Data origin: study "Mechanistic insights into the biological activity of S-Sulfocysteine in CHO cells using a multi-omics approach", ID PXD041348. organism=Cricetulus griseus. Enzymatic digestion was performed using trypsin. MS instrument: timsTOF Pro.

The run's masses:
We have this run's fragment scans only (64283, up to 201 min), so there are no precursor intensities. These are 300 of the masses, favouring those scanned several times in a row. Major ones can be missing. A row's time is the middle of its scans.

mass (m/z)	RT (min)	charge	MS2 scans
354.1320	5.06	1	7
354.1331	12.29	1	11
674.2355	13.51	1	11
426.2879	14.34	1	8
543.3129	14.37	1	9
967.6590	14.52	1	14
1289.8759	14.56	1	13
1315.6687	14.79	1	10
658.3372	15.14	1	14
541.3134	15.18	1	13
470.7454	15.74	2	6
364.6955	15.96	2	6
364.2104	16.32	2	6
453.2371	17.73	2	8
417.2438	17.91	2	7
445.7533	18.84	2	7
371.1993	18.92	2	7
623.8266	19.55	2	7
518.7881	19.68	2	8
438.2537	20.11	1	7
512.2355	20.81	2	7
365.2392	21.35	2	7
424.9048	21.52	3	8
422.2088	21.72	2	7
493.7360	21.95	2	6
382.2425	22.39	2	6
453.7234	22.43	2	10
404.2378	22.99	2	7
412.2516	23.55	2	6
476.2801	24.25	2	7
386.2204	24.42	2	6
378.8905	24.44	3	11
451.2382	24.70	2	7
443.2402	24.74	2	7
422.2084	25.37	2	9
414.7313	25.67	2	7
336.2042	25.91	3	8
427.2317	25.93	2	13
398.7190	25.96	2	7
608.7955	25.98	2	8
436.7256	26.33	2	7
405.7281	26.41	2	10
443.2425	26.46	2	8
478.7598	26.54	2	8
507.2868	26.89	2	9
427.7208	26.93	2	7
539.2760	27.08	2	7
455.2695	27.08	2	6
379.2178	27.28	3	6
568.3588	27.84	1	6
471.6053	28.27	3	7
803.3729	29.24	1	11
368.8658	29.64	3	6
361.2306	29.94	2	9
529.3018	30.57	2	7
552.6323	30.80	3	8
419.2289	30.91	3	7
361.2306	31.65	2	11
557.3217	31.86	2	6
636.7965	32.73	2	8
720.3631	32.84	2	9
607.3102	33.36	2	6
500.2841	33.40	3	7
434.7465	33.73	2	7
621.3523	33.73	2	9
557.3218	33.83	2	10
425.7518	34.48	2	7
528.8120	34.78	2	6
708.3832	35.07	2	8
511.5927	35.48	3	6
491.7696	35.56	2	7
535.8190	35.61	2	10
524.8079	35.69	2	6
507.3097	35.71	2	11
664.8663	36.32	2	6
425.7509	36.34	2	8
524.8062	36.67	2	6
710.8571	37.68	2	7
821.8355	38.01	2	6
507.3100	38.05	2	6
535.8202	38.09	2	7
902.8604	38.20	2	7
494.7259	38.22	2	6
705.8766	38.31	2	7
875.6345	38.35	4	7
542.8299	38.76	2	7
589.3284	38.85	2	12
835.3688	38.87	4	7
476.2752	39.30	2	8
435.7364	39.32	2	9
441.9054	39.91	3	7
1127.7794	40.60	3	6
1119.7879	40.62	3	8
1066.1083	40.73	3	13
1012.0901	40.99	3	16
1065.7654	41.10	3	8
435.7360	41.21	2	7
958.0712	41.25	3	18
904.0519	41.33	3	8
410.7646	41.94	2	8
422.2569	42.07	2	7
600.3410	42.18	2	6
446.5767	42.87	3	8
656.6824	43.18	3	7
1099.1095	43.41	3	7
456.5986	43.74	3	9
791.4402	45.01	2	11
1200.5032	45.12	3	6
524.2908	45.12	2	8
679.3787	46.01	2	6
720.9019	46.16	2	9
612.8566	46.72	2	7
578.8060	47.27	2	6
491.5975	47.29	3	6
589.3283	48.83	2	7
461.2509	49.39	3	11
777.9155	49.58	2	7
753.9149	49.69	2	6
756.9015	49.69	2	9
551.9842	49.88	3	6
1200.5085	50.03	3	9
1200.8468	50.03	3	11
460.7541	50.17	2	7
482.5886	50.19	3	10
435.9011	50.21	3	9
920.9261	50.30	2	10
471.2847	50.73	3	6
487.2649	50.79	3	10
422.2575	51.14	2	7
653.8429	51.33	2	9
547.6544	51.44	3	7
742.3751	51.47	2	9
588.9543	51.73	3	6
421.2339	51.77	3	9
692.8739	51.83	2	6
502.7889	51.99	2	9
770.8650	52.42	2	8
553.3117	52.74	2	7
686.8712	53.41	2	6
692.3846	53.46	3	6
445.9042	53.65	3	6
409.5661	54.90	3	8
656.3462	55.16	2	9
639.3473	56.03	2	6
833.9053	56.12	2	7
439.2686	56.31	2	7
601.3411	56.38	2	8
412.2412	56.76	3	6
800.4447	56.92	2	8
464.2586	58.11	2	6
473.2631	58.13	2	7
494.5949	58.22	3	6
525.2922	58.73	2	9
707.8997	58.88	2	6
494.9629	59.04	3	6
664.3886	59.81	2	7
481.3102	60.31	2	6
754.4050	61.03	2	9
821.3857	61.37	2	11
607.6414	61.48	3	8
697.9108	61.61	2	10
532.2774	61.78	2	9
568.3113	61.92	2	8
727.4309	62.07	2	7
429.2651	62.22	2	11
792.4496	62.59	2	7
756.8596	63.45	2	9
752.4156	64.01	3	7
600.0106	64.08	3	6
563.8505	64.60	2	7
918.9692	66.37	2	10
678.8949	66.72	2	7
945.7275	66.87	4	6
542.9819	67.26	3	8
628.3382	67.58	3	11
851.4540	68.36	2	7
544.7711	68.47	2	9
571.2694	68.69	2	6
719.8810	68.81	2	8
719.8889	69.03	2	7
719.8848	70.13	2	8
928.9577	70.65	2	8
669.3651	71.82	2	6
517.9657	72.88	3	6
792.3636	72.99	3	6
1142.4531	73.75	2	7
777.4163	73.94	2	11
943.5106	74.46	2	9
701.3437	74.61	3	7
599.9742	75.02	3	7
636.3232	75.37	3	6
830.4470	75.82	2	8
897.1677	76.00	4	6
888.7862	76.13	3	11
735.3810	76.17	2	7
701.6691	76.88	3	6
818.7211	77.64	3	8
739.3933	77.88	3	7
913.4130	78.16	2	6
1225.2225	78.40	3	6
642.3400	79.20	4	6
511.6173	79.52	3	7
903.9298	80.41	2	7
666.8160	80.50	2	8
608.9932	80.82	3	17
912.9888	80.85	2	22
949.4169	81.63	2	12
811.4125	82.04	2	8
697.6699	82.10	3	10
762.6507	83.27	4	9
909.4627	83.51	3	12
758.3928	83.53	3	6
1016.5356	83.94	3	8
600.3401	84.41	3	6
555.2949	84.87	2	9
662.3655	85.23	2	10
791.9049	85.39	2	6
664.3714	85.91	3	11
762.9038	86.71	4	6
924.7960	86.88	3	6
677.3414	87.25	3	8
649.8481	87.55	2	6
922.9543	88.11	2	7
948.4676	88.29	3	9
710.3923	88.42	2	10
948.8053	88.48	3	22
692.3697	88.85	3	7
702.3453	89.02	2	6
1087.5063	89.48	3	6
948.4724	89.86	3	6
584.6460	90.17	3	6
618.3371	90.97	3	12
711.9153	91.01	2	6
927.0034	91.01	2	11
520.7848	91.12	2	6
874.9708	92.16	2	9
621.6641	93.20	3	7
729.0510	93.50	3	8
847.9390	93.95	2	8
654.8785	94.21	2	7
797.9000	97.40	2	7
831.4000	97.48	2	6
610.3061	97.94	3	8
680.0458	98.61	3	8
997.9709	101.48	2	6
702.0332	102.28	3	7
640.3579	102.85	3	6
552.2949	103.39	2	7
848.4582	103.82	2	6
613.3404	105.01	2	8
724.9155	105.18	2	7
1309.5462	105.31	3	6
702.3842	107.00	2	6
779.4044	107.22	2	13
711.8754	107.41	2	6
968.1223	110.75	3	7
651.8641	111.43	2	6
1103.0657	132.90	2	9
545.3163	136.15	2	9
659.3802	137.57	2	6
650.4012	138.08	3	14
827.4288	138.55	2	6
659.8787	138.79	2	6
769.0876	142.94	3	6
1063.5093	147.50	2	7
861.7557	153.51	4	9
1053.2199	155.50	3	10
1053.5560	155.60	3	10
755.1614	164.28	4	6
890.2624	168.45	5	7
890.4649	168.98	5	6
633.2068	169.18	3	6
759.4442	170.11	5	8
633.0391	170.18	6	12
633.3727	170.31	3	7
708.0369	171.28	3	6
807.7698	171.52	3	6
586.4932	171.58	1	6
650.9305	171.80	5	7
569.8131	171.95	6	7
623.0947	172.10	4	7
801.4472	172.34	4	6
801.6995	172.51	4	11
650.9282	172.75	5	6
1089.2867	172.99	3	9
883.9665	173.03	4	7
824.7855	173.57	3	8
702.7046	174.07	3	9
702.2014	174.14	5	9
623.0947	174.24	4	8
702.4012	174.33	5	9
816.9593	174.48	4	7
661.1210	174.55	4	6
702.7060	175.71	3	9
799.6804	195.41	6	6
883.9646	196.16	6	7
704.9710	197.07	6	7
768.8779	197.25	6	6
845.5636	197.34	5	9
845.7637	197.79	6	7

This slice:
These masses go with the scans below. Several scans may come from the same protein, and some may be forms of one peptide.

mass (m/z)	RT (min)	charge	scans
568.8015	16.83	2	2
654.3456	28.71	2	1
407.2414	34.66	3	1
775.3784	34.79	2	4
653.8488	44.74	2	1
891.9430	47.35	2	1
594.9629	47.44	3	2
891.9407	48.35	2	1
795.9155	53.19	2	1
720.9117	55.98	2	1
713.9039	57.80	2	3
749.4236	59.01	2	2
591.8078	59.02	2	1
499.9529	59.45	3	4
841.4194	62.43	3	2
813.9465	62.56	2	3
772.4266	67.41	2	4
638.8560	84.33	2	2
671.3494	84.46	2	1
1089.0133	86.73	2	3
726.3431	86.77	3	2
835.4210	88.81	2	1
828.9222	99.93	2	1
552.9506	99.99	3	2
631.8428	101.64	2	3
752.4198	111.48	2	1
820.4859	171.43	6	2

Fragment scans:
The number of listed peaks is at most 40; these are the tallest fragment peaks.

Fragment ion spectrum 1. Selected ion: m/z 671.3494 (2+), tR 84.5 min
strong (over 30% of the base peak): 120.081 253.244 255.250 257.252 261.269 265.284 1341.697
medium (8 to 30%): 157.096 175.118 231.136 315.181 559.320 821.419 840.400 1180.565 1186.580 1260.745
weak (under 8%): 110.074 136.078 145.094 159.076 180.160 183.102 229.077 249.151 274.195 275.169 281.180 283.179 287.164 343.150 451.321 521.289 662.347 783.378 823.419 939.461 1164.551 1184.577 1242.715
Call: (tmtpro)-TDFDGVEVR
Certainty: 0.75
Close rivals: -
Source protein: Neutral cholesterol ester hydrolase 1 (Nceh1, G3H6H1), if the peptide is right
Matched peaks: immonium F = 120.081, y1 = 175.118, b2 = 521.289, y5 = 559.320, precursor-H2O^2+ = 662.347, b4 = 783.378, y7 = 821.419, b5 = 840.400, b6 = 939.461, precursor = 1341.697

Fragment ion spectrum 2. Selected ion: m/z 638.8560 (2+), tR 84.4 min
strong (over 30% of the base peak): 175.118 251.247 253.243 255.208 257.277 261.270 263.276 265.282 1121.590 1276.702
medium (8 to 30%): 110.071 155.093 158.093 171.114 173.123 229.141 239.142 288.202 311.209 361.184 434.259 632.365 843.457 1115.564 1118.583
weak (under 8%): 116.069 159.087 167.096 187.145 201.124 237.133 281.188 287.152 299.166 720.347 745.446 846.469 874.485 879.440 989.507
Call: (tmtpro)-EPTLEDIR
Certainty: 0.90
Close rivals: -
Source protein: dCTP pyrophosphatase 1 (Dctpp1, A0A061I8E5)
Matched peaks: y1-NH3 = 158.093, y1 = 175.118, y2 = 288.202, b1 = 434.259, b3 = 632.365, b4 = 745.446, y7 = 843.457, b5 = 874.485, b6 = 989.507, precursor = 1276.702

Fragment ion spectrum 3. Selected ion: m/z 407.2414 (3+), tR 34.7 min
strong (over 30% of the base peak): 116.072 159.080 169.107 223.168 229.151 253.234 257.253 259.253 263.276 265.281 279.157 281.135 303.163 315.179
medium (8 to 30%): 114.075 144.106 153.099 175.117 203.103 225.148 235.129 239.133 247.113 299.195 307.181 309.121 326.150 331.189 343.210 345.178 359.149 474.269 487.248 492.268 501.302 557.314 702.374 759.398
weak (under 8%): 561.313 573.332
Call: (tmtpro)-RGEVLEGR
Certainty: 0.85
Close rivals: -
Source protein: 2-oxoglutarate and iron-dependent oxygenase domain-containing protein 3 isoform X1 (Ogfod3, A0A9J7GA71)
Matched peaks: y1 = 175.117, y4 = 474.269, b2-NH3 = 501.302, y5 = 573.332, y6 = 702.374, y7 = 759.398

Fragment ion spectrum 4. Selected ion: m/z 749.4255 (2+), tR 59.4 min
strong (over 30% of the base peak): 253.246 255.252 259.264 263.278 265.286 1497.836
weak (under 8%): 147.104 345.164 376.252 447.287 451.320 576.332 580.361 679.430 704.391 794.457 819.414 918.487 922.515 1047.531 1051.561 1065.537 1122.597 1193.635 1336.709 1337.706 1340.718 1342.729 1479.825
Call: (tmtpro)-AAEQDVEK(tmtpro)
Certainty: 0.90
Close rivals: -
Source protein: Large ribosomal subunit protein eL13 (RPL13, Q9Z313)
Matched peaks: b1 = 376.252, b2 = 447.287, y1 = 451.320, b3 = 576.332, y2 = 580.361, y3 = 679.430, b4 = 704.391, y4 = 794.457, b5 = 819.414, b6 = 918.487, y5 = 922.515, b7 = 1047.531, y6 = 1051.561, y7 = 1122.597, precursor = 1497.836

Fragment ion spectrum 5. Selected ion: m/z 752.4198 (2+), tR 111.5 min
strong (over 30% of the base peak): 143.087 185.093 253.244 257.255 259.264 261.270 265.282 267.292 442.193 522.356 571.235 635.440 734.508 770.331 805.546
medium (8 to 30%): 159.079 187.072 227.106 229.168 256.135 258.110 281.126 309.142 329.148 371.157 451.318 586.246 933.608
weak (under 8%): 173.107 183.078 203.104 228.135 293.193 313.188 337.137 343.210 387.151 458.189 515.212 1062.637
Call: (ac)-AAADAEQAVLAK(tmtpro)
Certainty: 0.99
Close rivals: -
Source protein: [histone H3]-lysine(9) N-methyltransferase (Ehmt1, A0A8C2QCS3)
Matched peaks: b2 = 185.093, internal-AD = 187.072, a3 = 228.135, internal-EQ = 258.110, internal-AEQ = 329.148, b4 = 371.157, internal-ADAE = 387.151, b5 = 442.193, y1 = 451.318, y2 = 522.356, b6 = 571.235, y3 = 635.440, y4 = 734.508, b8 = 770.331, y5 = 805.546, y6 = 933.608, y7 = 1062.637

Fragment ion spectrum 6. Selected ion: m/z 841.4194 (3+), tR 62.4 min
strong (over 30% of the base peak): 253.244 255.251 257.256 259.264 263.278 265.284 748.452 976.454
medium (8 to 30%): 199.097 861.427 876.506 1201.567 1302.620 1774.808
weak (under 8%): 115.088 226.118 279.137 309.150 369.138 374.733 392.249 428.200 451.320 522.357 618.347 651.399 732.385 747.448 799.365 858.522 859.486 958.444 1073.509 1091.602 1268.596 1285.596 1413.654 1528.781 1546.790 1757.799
Call: (tmtpro)-SPENEDPQTESQQPEAK(tmtpro)
Certainty: 0.99
Close rivals: -
Source protein: BAG family molecular chaperone regulator 3 (Bag3, G3ICC2)
Matched peaks: internal-PQ = 226.118, y4^2+ = 374.733, b1 = 392.249, y1 = 451.320, y2 = 522.357, b3 = 618.347, y3 = 651.399, b4 = 732.385, y4 = 748.452, y5-NH3 = 859.486, b5 = 861.427, y5 = 876.506, b6-H2O = 958.444, b6 = 976.454, b7 = 1073.509, y7 = 1091.602, b8 = 1201.567, b9-NH3 = 1285.596, b9 = 1302.620, b10-H2O = 1413.654, y11-H2O = 1528.781, y11 = 1546.790, b13 = 1774.808

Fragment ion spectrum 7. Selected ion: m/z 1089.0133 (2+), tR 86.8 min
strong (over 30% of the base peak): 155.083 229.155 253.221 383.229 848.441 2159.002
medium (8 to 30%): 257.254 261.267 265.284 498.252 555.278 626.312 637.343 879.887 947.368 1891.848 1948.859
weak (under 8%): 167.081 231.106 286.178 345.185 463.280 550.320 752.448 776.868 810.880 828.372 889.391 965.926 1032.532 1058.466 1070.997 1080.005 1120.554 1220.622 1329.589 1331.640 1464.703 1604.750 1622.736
Call: (tmtpro)-SASSPNPSSTEDSAGDPGPL
Certainty: 0.99
Close rivals: -
Source protein: BAG family molecular chaperone regulator 3 (Bag3, G3ICC2)
Matched peaks: internal-PG = 155.083, y2 = 229.155, y3 = 286.178, y4 = 383.229, b2 = 463.280, y5 = 498.252, b3 = 550.320, y6 = 555.278, y7 = 626.312, b4 = 637.343, y9 = 828.372, b6 = 848.441, b8 = 1032.532, y11 = 1058.466, precursor-H2O^2+ = 1080.005, b10 = 1220.622, y14 = 1329.589, b11-H2O = 1331.640, b12 = 1464.703, b14-H2O = 1604.750, b14 = 1622.736, b17 = 1891.848, b18 = 1948.859

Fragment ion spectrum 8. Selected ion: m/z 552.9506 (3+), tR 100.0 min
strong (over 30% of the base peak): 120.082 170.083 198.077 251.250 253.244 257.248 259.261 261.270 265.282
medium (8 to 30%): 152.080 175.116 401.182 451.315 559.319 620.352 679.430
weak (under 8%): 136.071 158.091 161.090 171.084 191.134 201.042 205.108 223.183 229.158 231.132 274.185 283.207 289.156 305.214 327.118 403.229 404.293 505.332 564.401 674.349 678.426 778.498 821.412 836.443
Call: (tmtpro)-VTDTDFDGVEVR
Certainty: 0.90
Close rivals: -
Source protein: Neutral cholesterol ester hydrolase 1 (Nceh1, G3H6H1)
Matched peaks: immonium F = 120.082, y1-NH3 = 158.091, y1 = 175.116, y2 = 274.185, tag ion = 305.214, y3 = 403.229, b2 = 505.332, y5 = 559.319, b3 = 620.352, y6 = 674.349, y7 = 821.412, b5 = 836.443

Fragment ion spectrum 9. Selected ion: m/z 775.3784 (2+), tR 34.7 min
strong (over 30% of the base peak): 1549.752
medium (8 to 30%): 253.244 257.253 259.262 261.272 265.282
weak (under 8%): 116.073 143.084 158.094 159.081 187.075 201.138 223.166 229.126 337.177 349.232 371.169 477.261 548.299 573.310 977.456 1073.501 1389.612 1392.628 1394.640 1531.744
Call: (tmtpro)-GDAGQEDAAAAGGR
Certainty: 0.60
Close rivals: -
Source protein: dCTP pyrophosphatase 1 (Dctpp1, A0A061I8E5), if the peptide is right
Matched peaks: y1-NH3 = 158.094, b2 = 477.261, b3 = 548.299, y7 = 573.310, b7 = 977.456, y12 = 1073.501, precursor = 1549.752

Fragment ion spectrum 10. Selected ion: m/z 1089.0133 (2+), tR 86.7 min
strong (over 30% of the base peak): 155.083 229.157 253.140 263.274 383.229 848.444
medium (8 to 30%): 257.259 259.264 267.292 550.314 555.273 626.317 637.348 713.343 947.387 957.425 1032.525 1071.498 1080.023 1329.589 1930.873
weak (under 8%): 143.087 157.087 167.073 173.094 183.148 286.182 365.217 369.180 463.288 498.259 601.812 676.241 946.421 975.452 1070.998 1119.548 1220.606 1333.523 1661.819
The same precursor as scan 7 and at about the same time. Shared peaks include that scan's b8, b10, y2, y4, y5, y6, y7 and y14.
Call: (tmtpro)-SASSPNPSSTEDSAGDPGPL
Certainty: 0.99
Close rivals: -
Source protein: BAG family molecular chaperone regulator 3 (Bag3, G3ICC2)
Matched peaks: internal-PG = 155.083, y2 = 229.157, y4-H2O = 365.217, y4 = 383.229, b2 = 463.288, y5 = 498.259, b3 = 550.314, y6 = 555.273, y7 = 626.317, b4 = 637.348, y8 = 713.343, b6 = 848.444, y10 = 957.425, b8 = 1032.525, precursor-H2O^2+ = 1080.023, b9 = 1119.548, b10 = 1220.606, y14 = 1329.589, b18-H2O = 1930.873

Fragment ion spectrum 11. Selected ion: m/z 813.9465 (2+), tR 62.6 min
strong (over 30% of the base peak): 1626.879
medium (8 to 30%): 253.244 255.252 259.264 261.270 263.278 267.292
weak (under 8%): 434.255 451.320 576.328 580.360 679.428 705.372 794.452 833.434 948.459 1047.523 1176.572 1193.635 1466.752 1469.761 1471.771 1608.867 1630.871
Against scan 4, this peptide measures about 129.04 Da heavier. The peaks in common include that scan's y1, y2, y3 and y4. Moved by the same mass: that scan's b2 to 576.328 (b3 here), b3 to 705.372 (b4 here), b4 to 833.434 (b5 here), b5 to 948.459 (b6 here), b6 to 1047.523 (b7 here).
Call: (tmtpro)-EAAEQDVEK(tmtpro)
Certainty: 0.90
Close rivals: -
Source protein: Large ribosomal subunit protein eL13 (RPL13, Q9Z313)
Matched peaks: b1 = 434.255, y1 = 451.320, b3 = 576.328, y2 = 580.360, y3 = 679.428, b4 = 705.372, y4 = 794.452, b5 = 833.434, b6 = 948.459, b7 = 1047.523, b8 = 1176.572, y8 = 1193.635, precursor = 1626.879

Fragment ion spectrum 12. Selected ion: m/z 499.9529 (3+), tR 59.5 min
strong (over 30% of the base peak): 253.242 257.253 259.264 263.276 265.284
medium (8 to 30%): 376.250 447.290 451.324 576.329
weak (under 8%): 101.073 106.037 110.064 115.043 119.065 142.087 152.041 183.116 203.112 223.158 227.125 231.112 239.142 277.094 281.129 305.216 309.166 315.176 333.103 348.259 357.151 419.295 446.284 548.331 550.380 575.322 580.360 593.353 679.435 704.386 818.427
Same neutral mass as scan 4, in a different charge state and at about the same time. Shared peaks include that scan's b1, b2, b3, b4, y2 and y3.
Call: (tmtpro)-AAEQDVEK(tmtpro)
Certainty: 0.90
Close rivals: -
Source protein: Large ribosomal subunit protein eL13 (RPL13, Q9Z313)
Matched peaks: tag ion = 305.216, a1 = 348.259, b1 = 376.250, a2 = 419.295, b2 = 447.290, a3 = 548.331, b3 = 576.329, y2 = 580.360, y3 = 679.435, b4 = 704.386

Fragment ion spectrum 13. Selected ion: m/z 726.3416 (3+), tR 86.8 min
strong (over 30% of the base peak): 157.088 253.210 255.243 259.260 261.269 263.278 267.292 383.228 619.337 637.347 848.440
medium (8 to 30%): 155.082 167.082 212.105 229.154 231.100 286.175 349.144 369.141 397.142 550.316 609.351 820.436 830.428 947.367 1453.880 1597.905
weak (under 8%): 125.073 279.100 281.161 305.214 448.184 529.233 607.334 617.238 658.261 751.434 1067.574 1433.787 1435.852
The same neutral mass as scan 7, in a different charge state and at about the same time. Shared peaks include that scan's b3, b4, b6, y2, y3 and y4.
Call: (tmtpro)-SASSPNPSSTEDSAGDPGPL
Certainty: 0.90
Close rivals: -
Source protein: BAG family molecular chaperone regulator 3 (Bag3, G3ICC2)
Matched peaks: y2 = 229.154, y3 = 286.175, tag ion = 305.214, y4 = 383.228, b3 = 550.316, a4 = 609.351, internal-PSSTED = 617.238, b4-H2O = 619.337, b4 = 637.347, b6-H2O = 830.428, b6 = 848.440

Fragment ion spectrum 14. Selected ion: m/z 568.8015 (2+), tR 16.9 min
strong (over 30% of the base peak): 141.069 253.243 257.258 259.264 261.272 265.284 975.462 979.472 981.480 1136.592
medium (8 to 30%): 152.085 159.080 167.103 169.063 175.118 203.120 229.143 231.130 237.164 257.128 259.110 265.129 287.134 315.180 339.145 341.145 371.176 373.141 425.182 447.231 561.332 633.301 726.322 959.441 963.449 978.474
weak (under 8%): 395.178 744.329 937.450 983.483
Call: (tmtpro)-AGAGEGGGTR
Certainty: 0.90
Close rivals: -
Source protein: Very-long-chain (3R)-3-hydroxyacyl-CoA dehydratase (Hacd2, A0A8C2L9Y9)
Matched peaks: y1 = 175.118, y3-H2O = 315.180, y5 = 447.231, b4 = 561.332, y7 = 633.301, y9-NH3 = 744.329, precursor = 1136.592

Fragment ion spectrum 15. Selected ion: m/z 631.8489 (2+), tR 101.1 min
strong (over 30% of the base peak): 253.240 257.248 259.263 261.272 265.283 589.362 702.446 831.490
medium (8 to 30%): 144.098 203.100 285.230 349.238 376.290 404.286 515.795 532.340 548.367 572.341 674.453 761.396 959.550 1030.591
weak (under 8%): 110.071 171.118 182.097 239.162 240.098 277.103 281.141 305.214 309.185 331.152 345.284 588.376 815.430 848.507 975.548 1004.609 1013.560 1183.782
Call: (tmtpro)-VQGLEQAVD
Certainty: 0.99
Close rivals: -
Source protein: BAG family molecular chaperone regulator 3 (Bag3, G3ICC2)
Matched peaks: tag ion = 305.214, a1 = 376.290, b1 = 404.286, b2 = 532.340, b3-NH3 = 572.341, b3 = 589.362, a4 = 674.453, b4 = 702.446, b5 = 831.490, b6 = 959.550, b7-NH3 = 1013.560, b7 = 1030.591

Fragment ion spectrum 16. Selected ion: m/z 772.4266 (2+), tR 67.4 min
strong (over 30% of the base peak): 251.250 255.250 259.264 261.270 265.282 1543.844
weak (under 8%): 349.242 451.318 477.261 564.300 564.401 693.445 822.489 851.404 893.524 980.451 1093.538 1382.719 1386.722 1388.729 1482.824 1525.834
Call: (tmtpro)-GDSSAEELK(tmtpro)
Certainty: 0.90
Close rivals: -
Source protein: Large ribosomal subunit protein eL13 (RPL13, Q9Z313)
Matched peaks: y1 = 451.318, b2 = 477.261, b3 = 564.300, y2 = 564.401, y3 = 693.445, y4 = 822.489, b6 = 851.404, y5 = 893.524, b7 = 980.451, b8 = 1093.538, precursor = 1543.844

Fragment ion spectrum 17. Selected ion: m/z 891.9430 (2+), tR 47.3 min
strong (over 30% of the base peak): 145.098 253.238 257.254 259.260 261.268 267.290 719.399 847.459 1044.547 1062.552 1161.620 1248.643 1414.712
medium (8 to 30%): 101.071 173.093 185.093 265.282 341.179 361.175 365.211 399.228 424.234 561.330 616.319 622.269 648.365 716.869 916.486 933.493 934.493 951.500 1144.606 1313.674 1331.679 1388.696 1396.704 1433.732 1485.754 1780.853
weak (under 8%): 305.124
Call: (tmtpro)-QQSAQSQVSTTAEN
Certainty: 0.99
Close rivals: -
Source protein: RNA cytidine acetyltransferase (Nat10, G3GYY4)
Matched peaks: immonium Q = 101.071, internal-TA-CO = 145.098, internal-TA = 173.093, internal-STTA = 361.175, b2 = 561.330, y6 = 622.269, b3 = 648.365, b4 = 719.399, b5 = 847.459, b6-H2O = 916.486, b6 = 934.493, b7-H2O = 1044.547, b7 = 1062.552, b8 = 1161.620, b9 = 1248.643, b10-H2O = 1331.679, b11-NH3 = 1433.732

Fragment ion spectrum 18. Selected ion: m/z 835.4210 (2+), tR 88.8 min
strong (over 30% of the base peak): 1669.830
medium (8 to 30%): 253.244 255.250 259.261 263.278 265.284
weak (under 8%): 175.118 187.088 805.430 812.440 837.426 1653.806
Call: (tmtpro)-TDEIGEIC(cam)VSSR
Certainty: 0.60
Close rivals: -
Source protein: Disco-interacting protein 2 homolog B isoform X2 (Dip2b, A0A9J7F6K9), if the peptide is right
Matched peaks: y1 = 175.118, precursor = 1669.830

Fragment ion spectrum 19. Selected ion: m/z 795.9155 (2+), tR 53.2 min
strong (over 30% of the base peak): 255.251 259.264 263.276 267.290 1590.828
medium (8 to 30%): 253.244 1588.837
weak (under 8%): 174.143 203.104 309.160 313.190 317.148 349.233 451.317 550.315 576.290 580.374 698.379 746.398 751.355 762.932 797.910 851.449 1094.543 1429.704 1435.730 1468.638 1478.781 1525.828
Call: (tmtpro)-TGSSVDC(cam)EK(tmtpro)
Certainty: 0.90
Close rivals: -
Source protein: Caspase-9 (I79_020089, G3I954)
Matched peaks: y1 = 451.317, b3 = 550.315, y2 = 580.374, b6 = 851.449, precursor = 1590.828

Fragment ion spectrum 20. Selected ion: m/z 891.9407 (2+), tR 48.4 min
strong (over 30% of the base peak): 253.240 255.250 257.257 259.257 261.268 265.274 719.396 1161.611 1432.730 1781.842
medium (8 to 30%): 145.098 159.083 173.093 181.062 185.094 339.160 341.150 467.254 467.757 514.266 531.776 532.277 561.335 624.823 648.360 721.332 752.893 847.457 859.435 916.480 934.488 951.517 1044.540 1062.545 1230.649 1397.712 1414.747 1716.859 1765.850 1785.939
Same precursor as scan 17. The peaks in common include scan 17's b3, b4, b5, b6, b7 and b8.
Call: (tmtpro)-QQSAQSQVSTTAEN
Certainty: 0.99
Close rivals: -
Source protein: RNA cytidine acetyltransferase (Nat10, G3GYY4)
Matched peaks: b3 = 648.360, b4 = 719.396, y7 = 721.332, b5 = 847.457, b6-H2O = 916.480, b6 = 934.488, b7-H2O = 1044.540, b7 = 1062.545, b8 = 1161.611, b11-H2O = 1432.730

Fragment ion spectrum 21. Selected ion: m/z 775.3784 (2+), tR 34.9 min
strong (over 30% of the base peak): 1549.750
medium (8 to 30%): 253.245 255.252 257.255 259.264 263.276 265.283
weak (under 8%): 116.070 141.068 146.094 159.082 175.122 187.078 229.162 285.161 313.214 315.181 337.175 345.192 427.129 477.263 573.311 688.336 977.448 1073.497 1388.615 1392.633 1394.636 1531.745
Call: (tmtpro)-GDAGQEDAAAAGGR
Certainty: 0.90
Close rivals: -
Source protein: dCTP pyrophosphatase 1 (Dctpp1, A0A061I8E5)
Matched peaks: b2 = 477.263, y7 = 573.311, y8 = 688.336, b7 = 977.448, y12 = 1073.497, precursor = 1549.750

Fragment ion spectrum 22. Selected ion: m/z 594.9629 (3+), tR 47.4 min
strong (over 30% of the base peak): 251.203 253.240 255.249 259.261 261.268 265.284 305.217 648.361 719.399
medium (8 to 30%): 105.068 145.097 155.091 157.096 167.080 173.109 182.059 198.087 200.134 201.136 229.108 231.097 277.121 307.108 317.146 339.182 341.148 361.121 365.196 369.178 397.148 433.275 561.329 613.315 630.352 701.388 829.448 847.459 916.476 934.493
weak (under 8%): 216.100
Same neutral mass as scan 20, in a different charge state. Recurring here: that scan's b3, b4, b5 and b6.
Call: (tmtpro)-QQSAQSQVSTTAEN
Certainty: 0.90
Close rivals: -
Source protein: RNA cytidine acetyltransferase (Nat10, G3GYY4)
Matched peaks: b1 = 433.275, b2 = 561.329, b3-H2O = 630.352, b3 = 648.361, b4-H2O = 701.388, b4 = 719.399, b5-H2O = 829.448, b5 = 847.459, b6-H2O = 916.476, b6 = 934.493

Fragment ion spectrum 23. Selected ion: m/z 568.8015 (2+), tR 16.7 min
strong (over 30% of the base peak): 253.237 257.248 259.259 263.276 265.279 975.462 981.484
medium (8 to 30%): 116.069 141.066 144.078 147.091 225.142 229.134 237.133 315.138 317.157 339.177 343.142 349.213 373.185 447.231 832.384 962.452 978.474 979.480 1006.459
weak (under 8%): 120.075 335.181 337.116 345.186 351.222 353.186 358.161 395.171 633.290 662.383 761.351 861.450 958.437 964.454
Call: (tmtpro)-AGAGEGGGTR
Certainty: 0.90
Close rivals: -
Source protein: Very-long-chain (3R)-3-hydroxyacyl-CoA dehydratase (Hacd2, A0A8C2L9Y9)
Matched peaks: y7^2+ = 317.157, y4-NH3 = 373.185, y5 = 447.231, y7 = 633.290, y9 = 761.351, b8 = 861.450

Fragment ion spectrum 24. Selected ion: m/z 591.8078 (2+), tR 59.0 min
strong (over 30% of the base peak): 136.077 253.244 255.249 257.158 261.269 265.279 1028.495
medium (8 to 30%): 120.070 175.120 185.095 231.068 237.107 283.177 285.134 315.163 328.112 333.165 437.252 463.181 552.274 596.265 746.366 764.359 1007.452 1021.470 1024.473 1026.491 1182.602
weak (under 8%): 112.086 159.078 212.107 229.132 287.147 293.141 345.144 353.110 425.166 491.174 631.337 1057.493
Call: (tmtpro)-NPDDYVR
Certainty: 0.98
Close rivals: -
Source protein: DDB1- and CUL4-associated factor 13 (Dcaf13, A0A8C2MZ60)
Matched peaks: immonium R-NH3 = 112.086, immonium Y = 136.077, y1 = 175.120, y2-NH3 = 257.158, internal-PDD = 328.112, y3 = 437.252, y4 = 552.274, b3 = 631.337, b4 = 746.366, y6 = 764.359

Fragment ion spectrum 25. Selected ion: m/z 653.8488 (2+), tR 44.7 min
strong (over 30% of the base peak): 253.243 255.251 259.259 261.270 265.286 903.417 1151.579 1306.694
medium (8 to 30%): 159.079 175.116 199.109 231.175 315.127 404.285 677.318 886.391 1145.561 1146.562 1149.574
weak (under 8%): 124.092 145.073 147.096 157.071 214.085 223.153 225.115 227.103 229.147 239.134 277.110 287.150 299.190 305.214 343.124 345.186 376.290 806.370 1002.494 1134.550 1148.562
Call: (tmtpro)-VPEGSSAAER
Certainty: 0.90
Close rivals: -
Source protein: 2-oxoglutarate and iron-dependent oxygenase domain-containing protein 3 isoform X1 (Ogfod3, A0A9J7GA71)
Matched peaks: y1 = 175.116, tag ion = 305.214, a1 = 376.290, b1 = 404.285, y7 = 677.318, y8 = 806.370, y9-NH3 = 886.391, y9 = 903.417, precursor = 1306.694

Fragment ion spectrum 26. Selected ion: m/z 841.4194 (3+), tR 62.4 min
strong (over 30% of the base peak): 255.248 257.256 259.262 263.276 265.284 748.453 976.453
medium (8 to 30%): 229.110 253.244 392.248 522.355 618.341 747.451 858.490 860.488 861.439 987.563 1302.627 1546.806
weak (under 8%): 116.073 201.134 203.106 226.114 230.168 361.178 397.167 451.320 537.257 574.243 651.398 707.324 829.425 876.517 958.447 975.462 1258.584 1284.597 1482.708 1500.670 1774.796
The same precursor as scan 6 and at about the same time. Shared peaks include scan 6's b9, b13, y1, y2, y3, y4, y5 and y11.
Call: (tmtpro)-SPENEDPQTESQQPEAK(tmtpro)
Certainty: 0.99
Close rivals: -
Source protein: BAG family molecular chaperone regulator 3 (Bag3, G3ICC2)
Matched peaks: b1 = 392.248, y1 = 451.320, y2 = 522.355, b3 = 618.341, y3 = 651.398, y4 = 748.453, y5-H2O = 858.490, b5 = 861.439, y5 = 876.517, b6-H2O = 958.447, b6 = 976.453, b9-H2O = 1284.597, b9 = 1302.627, b11-H2O = 1500.670, y11 = 1546.806, b13 = 1774.796

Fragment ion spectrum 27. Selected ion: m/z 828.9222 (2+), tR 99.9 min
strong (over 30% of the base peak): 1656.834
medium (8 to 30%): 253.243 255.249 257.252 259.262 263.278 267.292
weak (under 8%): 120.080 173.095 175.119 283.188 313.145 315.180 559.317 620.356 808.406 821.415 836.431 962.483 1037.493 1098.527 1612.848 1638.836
Same neutral mass as scan 8, at another charge and at about the same time. The peaks in common include that scan's b3, b5, y1, y5 and y7.
Call: (tmtpro)-VTDTDFDGVEVR
Certainty: 0.90
Close rivals: -
Source protein: Neutral cholesterol ester hydrolase 1 (Nceh1, G3H6H1)
Matched peaks: immonium F = 120.080, y1 = 175.119, y5 = 559.317, b3 = 620.356, y7 = 821.415, b5 = 836.431, y9 = 1037.493, b7 = 1098.527, precursor = 1656.834

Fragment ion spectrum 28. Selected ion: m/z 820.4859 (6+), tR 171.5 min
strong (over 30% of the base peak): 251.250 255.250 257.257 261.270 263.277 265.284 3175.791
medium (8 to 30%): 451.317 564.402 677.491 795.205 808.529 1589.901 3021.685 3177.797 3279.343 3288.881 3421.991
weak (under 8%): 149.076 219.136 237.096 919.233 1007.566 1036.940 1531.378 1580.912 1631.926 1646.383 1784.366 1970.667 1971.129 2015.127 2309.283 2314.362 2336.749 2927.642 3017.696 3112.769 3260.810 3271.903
Call: none found

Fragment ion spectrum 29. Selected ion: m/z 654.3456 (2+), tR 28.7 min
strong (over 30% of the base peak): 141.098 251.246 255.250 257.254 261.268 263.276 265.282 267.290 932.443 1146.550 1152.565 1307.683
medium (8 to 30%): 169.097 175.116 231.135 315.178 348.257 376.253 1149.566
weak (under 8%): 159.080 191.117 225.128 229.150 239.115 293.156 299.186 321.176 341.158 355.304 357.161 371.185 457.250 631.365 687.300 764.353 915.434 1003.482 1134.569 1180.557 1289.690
Call: (tmtpro)-APASSTENAR
Certainty: 0.90
Close rivals: -
Source protein: Echinoderm microtubule-associated protein-like 4 (Eml4, A0A8C2QCD9)
Matched peaks: y1 = 175.116, a1 = 348.257, b1 = 376.253, b4 = 631.365, y7 = 764.353, y9-NH3 = 915.434, y9 = 932.443, precursor = 1307.683

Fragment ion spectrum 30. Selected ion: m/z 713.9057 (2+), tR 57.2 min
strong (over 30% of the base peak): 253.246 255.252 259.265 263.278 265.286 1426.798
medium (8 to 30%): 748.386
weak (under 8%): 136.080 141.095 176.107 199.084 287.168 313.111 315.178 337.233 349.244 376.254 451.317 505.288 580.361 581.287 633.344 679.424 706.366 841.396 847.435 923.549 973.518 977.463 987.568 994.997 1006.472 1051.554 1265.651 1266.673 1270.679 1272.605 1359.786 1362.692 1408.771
Relative to scan 4, this peptide measures about 71.04 Da lighter. Recurring here: scan 4's b1, y1, y2, y3 and y6. Moved by the same mass: that scan's b3 to 505.288 (b2 here), b4 to 633.344 (b3 here), b5 to 748.386 (b4 here), b6 to 847.435 (b5 here).
Call: (tmtpro)-AEQDVEK(tmtpro)
Certainty: 0.75
Close rivals: -
Source protein: Large ribosomal subunit protein eL13 (RPL13, Q9Z313), if the peptide is right
Matched peaks: b1 = 376.254, y1 = 451.317, b2 = 505.288, y2 = 580.361, b3 = 633.344, y3 = 679.424, b4 = 748.386, b5 = 847.435, y6 = 1051.554, precursor = 1426.798

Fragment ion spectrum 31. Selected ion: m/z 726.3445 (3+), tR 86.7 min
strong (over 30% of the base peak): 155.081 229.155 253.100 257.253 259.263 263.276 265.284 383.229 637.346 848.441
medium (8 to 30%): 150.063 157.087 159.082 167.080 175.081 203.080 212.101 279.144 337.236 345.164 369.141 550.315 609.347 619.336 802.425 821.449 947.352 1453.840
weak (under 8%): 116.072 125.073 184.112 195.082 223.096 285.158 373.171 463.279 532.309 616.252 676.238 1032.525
The same neutral mass as scan 7, in a different charge state and at about the same time. The peaks in common include that scan's b2, b3, b4, b6, b8, y2 and y4.
Call: (tmtpro)-SASSPNPSSTEDSAGDPGPL
Certainty: 0.90
Close rivals: -
Source protein: BAG family molecular chaperone regulator 3 (Bag3, G3ICC2)
Matched peaks: y2 = 229.155, internal-PSST = 373.171, y4 = 383.229, b2 = 463.279, b3-H2O = 532.309, b3 = 550.315, a4 = 609.347, b4-H2O = 619.336, b4 = 637.346, b6 = 848.441, b8 = 1032.525

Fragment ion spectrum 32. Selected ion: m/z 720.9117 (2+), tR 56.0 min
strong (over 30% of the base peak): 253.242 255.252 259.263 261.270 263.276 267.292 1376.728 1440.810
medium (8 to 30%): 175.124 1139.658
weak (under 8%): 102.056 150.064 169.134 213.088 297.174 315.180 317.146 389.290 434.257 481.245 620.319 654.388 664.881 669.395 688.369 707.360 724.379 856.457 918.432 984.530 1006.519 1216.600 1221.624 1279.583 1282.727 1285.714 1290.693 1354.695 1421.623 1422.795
Call: (tmtpro)-EADSK(tmtpro)PVS
Certainty: 0.40
Close rivals: -
Source protein: BAG family molecular chaperone regulator 3 (Bag3, G3ICC2), if the peptide is right
Matched peaks: immonium E = 102.056, b1 = 434.257, b3 = 620.319, b4 = 707.360, b5 = 1139.658, precursor = 1440.810

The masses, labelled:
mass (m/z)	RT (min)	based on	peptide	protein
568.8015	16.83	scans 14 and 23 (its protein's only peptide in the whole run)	(tmtpro)-AGAGEGGGTR	Hacd2 (rests on one peptide)
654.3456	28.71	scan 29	(tmtpro)-APASSTENAR	Eml4
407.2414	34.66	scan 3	(tmtpro)-RGEVLEGR	Ogfod3
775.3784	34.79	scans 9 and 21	(tmtpro)-GDAGQEDAAAAGGR	Dctpp1
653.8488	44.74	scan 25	(tmtpro)-VPEGSSAAER	Ogfod3
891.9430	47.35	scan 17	(tmtpro)-QQSAQSQVSTTAEN	Nat10
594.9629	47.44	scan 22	(tmtpro)-QQSAQSQVSTTAEN	Nat10
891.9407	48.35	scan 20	(tmtpro)-QQSAQSQVSTTAEN	Nat10
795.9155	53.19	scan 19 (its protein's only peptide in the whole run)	(tmtpro)-TGSSVDC(cam)EK(tmtpro)	Caspase-9 (G3I954) (rests on one peptide)
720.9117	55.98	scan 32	(tmtpro)-EADSK(tmtpro)PVS (only a guess)	Bag3, if the peptide is right
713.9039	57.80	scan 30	(tmtpro)-AEQDVEK(tmtpro) (uncertain)	RPL13, if the peptide is right
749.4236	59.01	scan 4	(tmtpro)-AAEQDVEK(tmtpro)	RPL13
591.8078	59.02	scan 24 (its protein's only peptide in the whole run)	(tmtpro)-NPDDYVR	Dcaf13 (rests on one peptide)
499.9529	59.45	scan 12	(tmtpro)-AAEQDVEK(tmtpro)	RPL13
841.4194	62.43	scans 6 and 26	(tmtpro)-SPENEDPQTESQQPEAK(tmtpro)	Bag3
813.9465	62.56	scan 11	(tmtpro)-EAAEQDVEK(tmtpro)	RPL13
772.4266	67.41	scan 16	(tmtpro)-GDSSAEELK(tmtpro)	RPL13
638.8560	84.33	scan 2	(tmtpro)-EPTLEDIR	Dctpp1
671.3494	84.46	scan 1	(tmtpro)-TDFDGVEVR (uncertain)	Nceh1, if the peptide is right
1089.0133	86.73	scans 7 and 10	(tmtpro)-SASSPNPSSTEDSAGDPGPL	Bag3
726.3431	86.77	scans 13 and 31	(tmtpro)-SASSPNPSSTEDSAGDPGPL	Bag3
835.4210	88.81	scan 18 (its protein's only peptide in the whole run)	(tmtpro)-TDEIGEIC(cam)VSSR (uncertain)	Dip2b, if the peptide is right (rests on one peptide)
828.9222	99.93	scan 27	(tmtpro)-VTDTDFDGVEVR	Nceh1
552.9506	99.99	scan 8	(tmtpro)-VTDTDFDGVEVR	Nceh1
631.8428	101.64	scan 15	(tmtpro)-VQGLEQAVD	Bag3
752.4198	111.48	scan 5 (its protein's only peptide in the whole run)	(ac)-AAADAEQAVLAK(tmtpro)	Ehmt1 (rests on one peptide)
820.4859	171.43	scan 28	unlabelled	-

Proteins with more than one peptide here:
- Scans 2 and 21: 2 peptides of dCTP pyrophosphatase 1 (Dctpp1, A0A061I8E5). These scans cover residues 10-23 and 29-36 of its 171 residues. Scan 9 may belong here too.
- Scans 3 and 25: 2 peptides of 2-oxoglutarate and iron-dependent oxygenase domain-containing protein 3 isoform X1 (Ogfod3, A0A9J7GA71). These scans cover residues 11-20 and 73-80 of its 330 residues.
- Scans 4, 11, 12 and 16: 3 peptides of Large ribosomal subunit protein eL13 (RPL13, Q9Z313). These scans cover residues 137-145 and 201-209 of its 211 residues. Scan 30 may belong here too.
- Scans 6, 7, 10, 13, 15, 26 and 31: 3 peptides of BAG family molecular chaperone regulator 3 (Bag3, G3ICC2). These scans cover residues 429-437 and 535-571 of its 571 residues. Scan 32 may belong here too.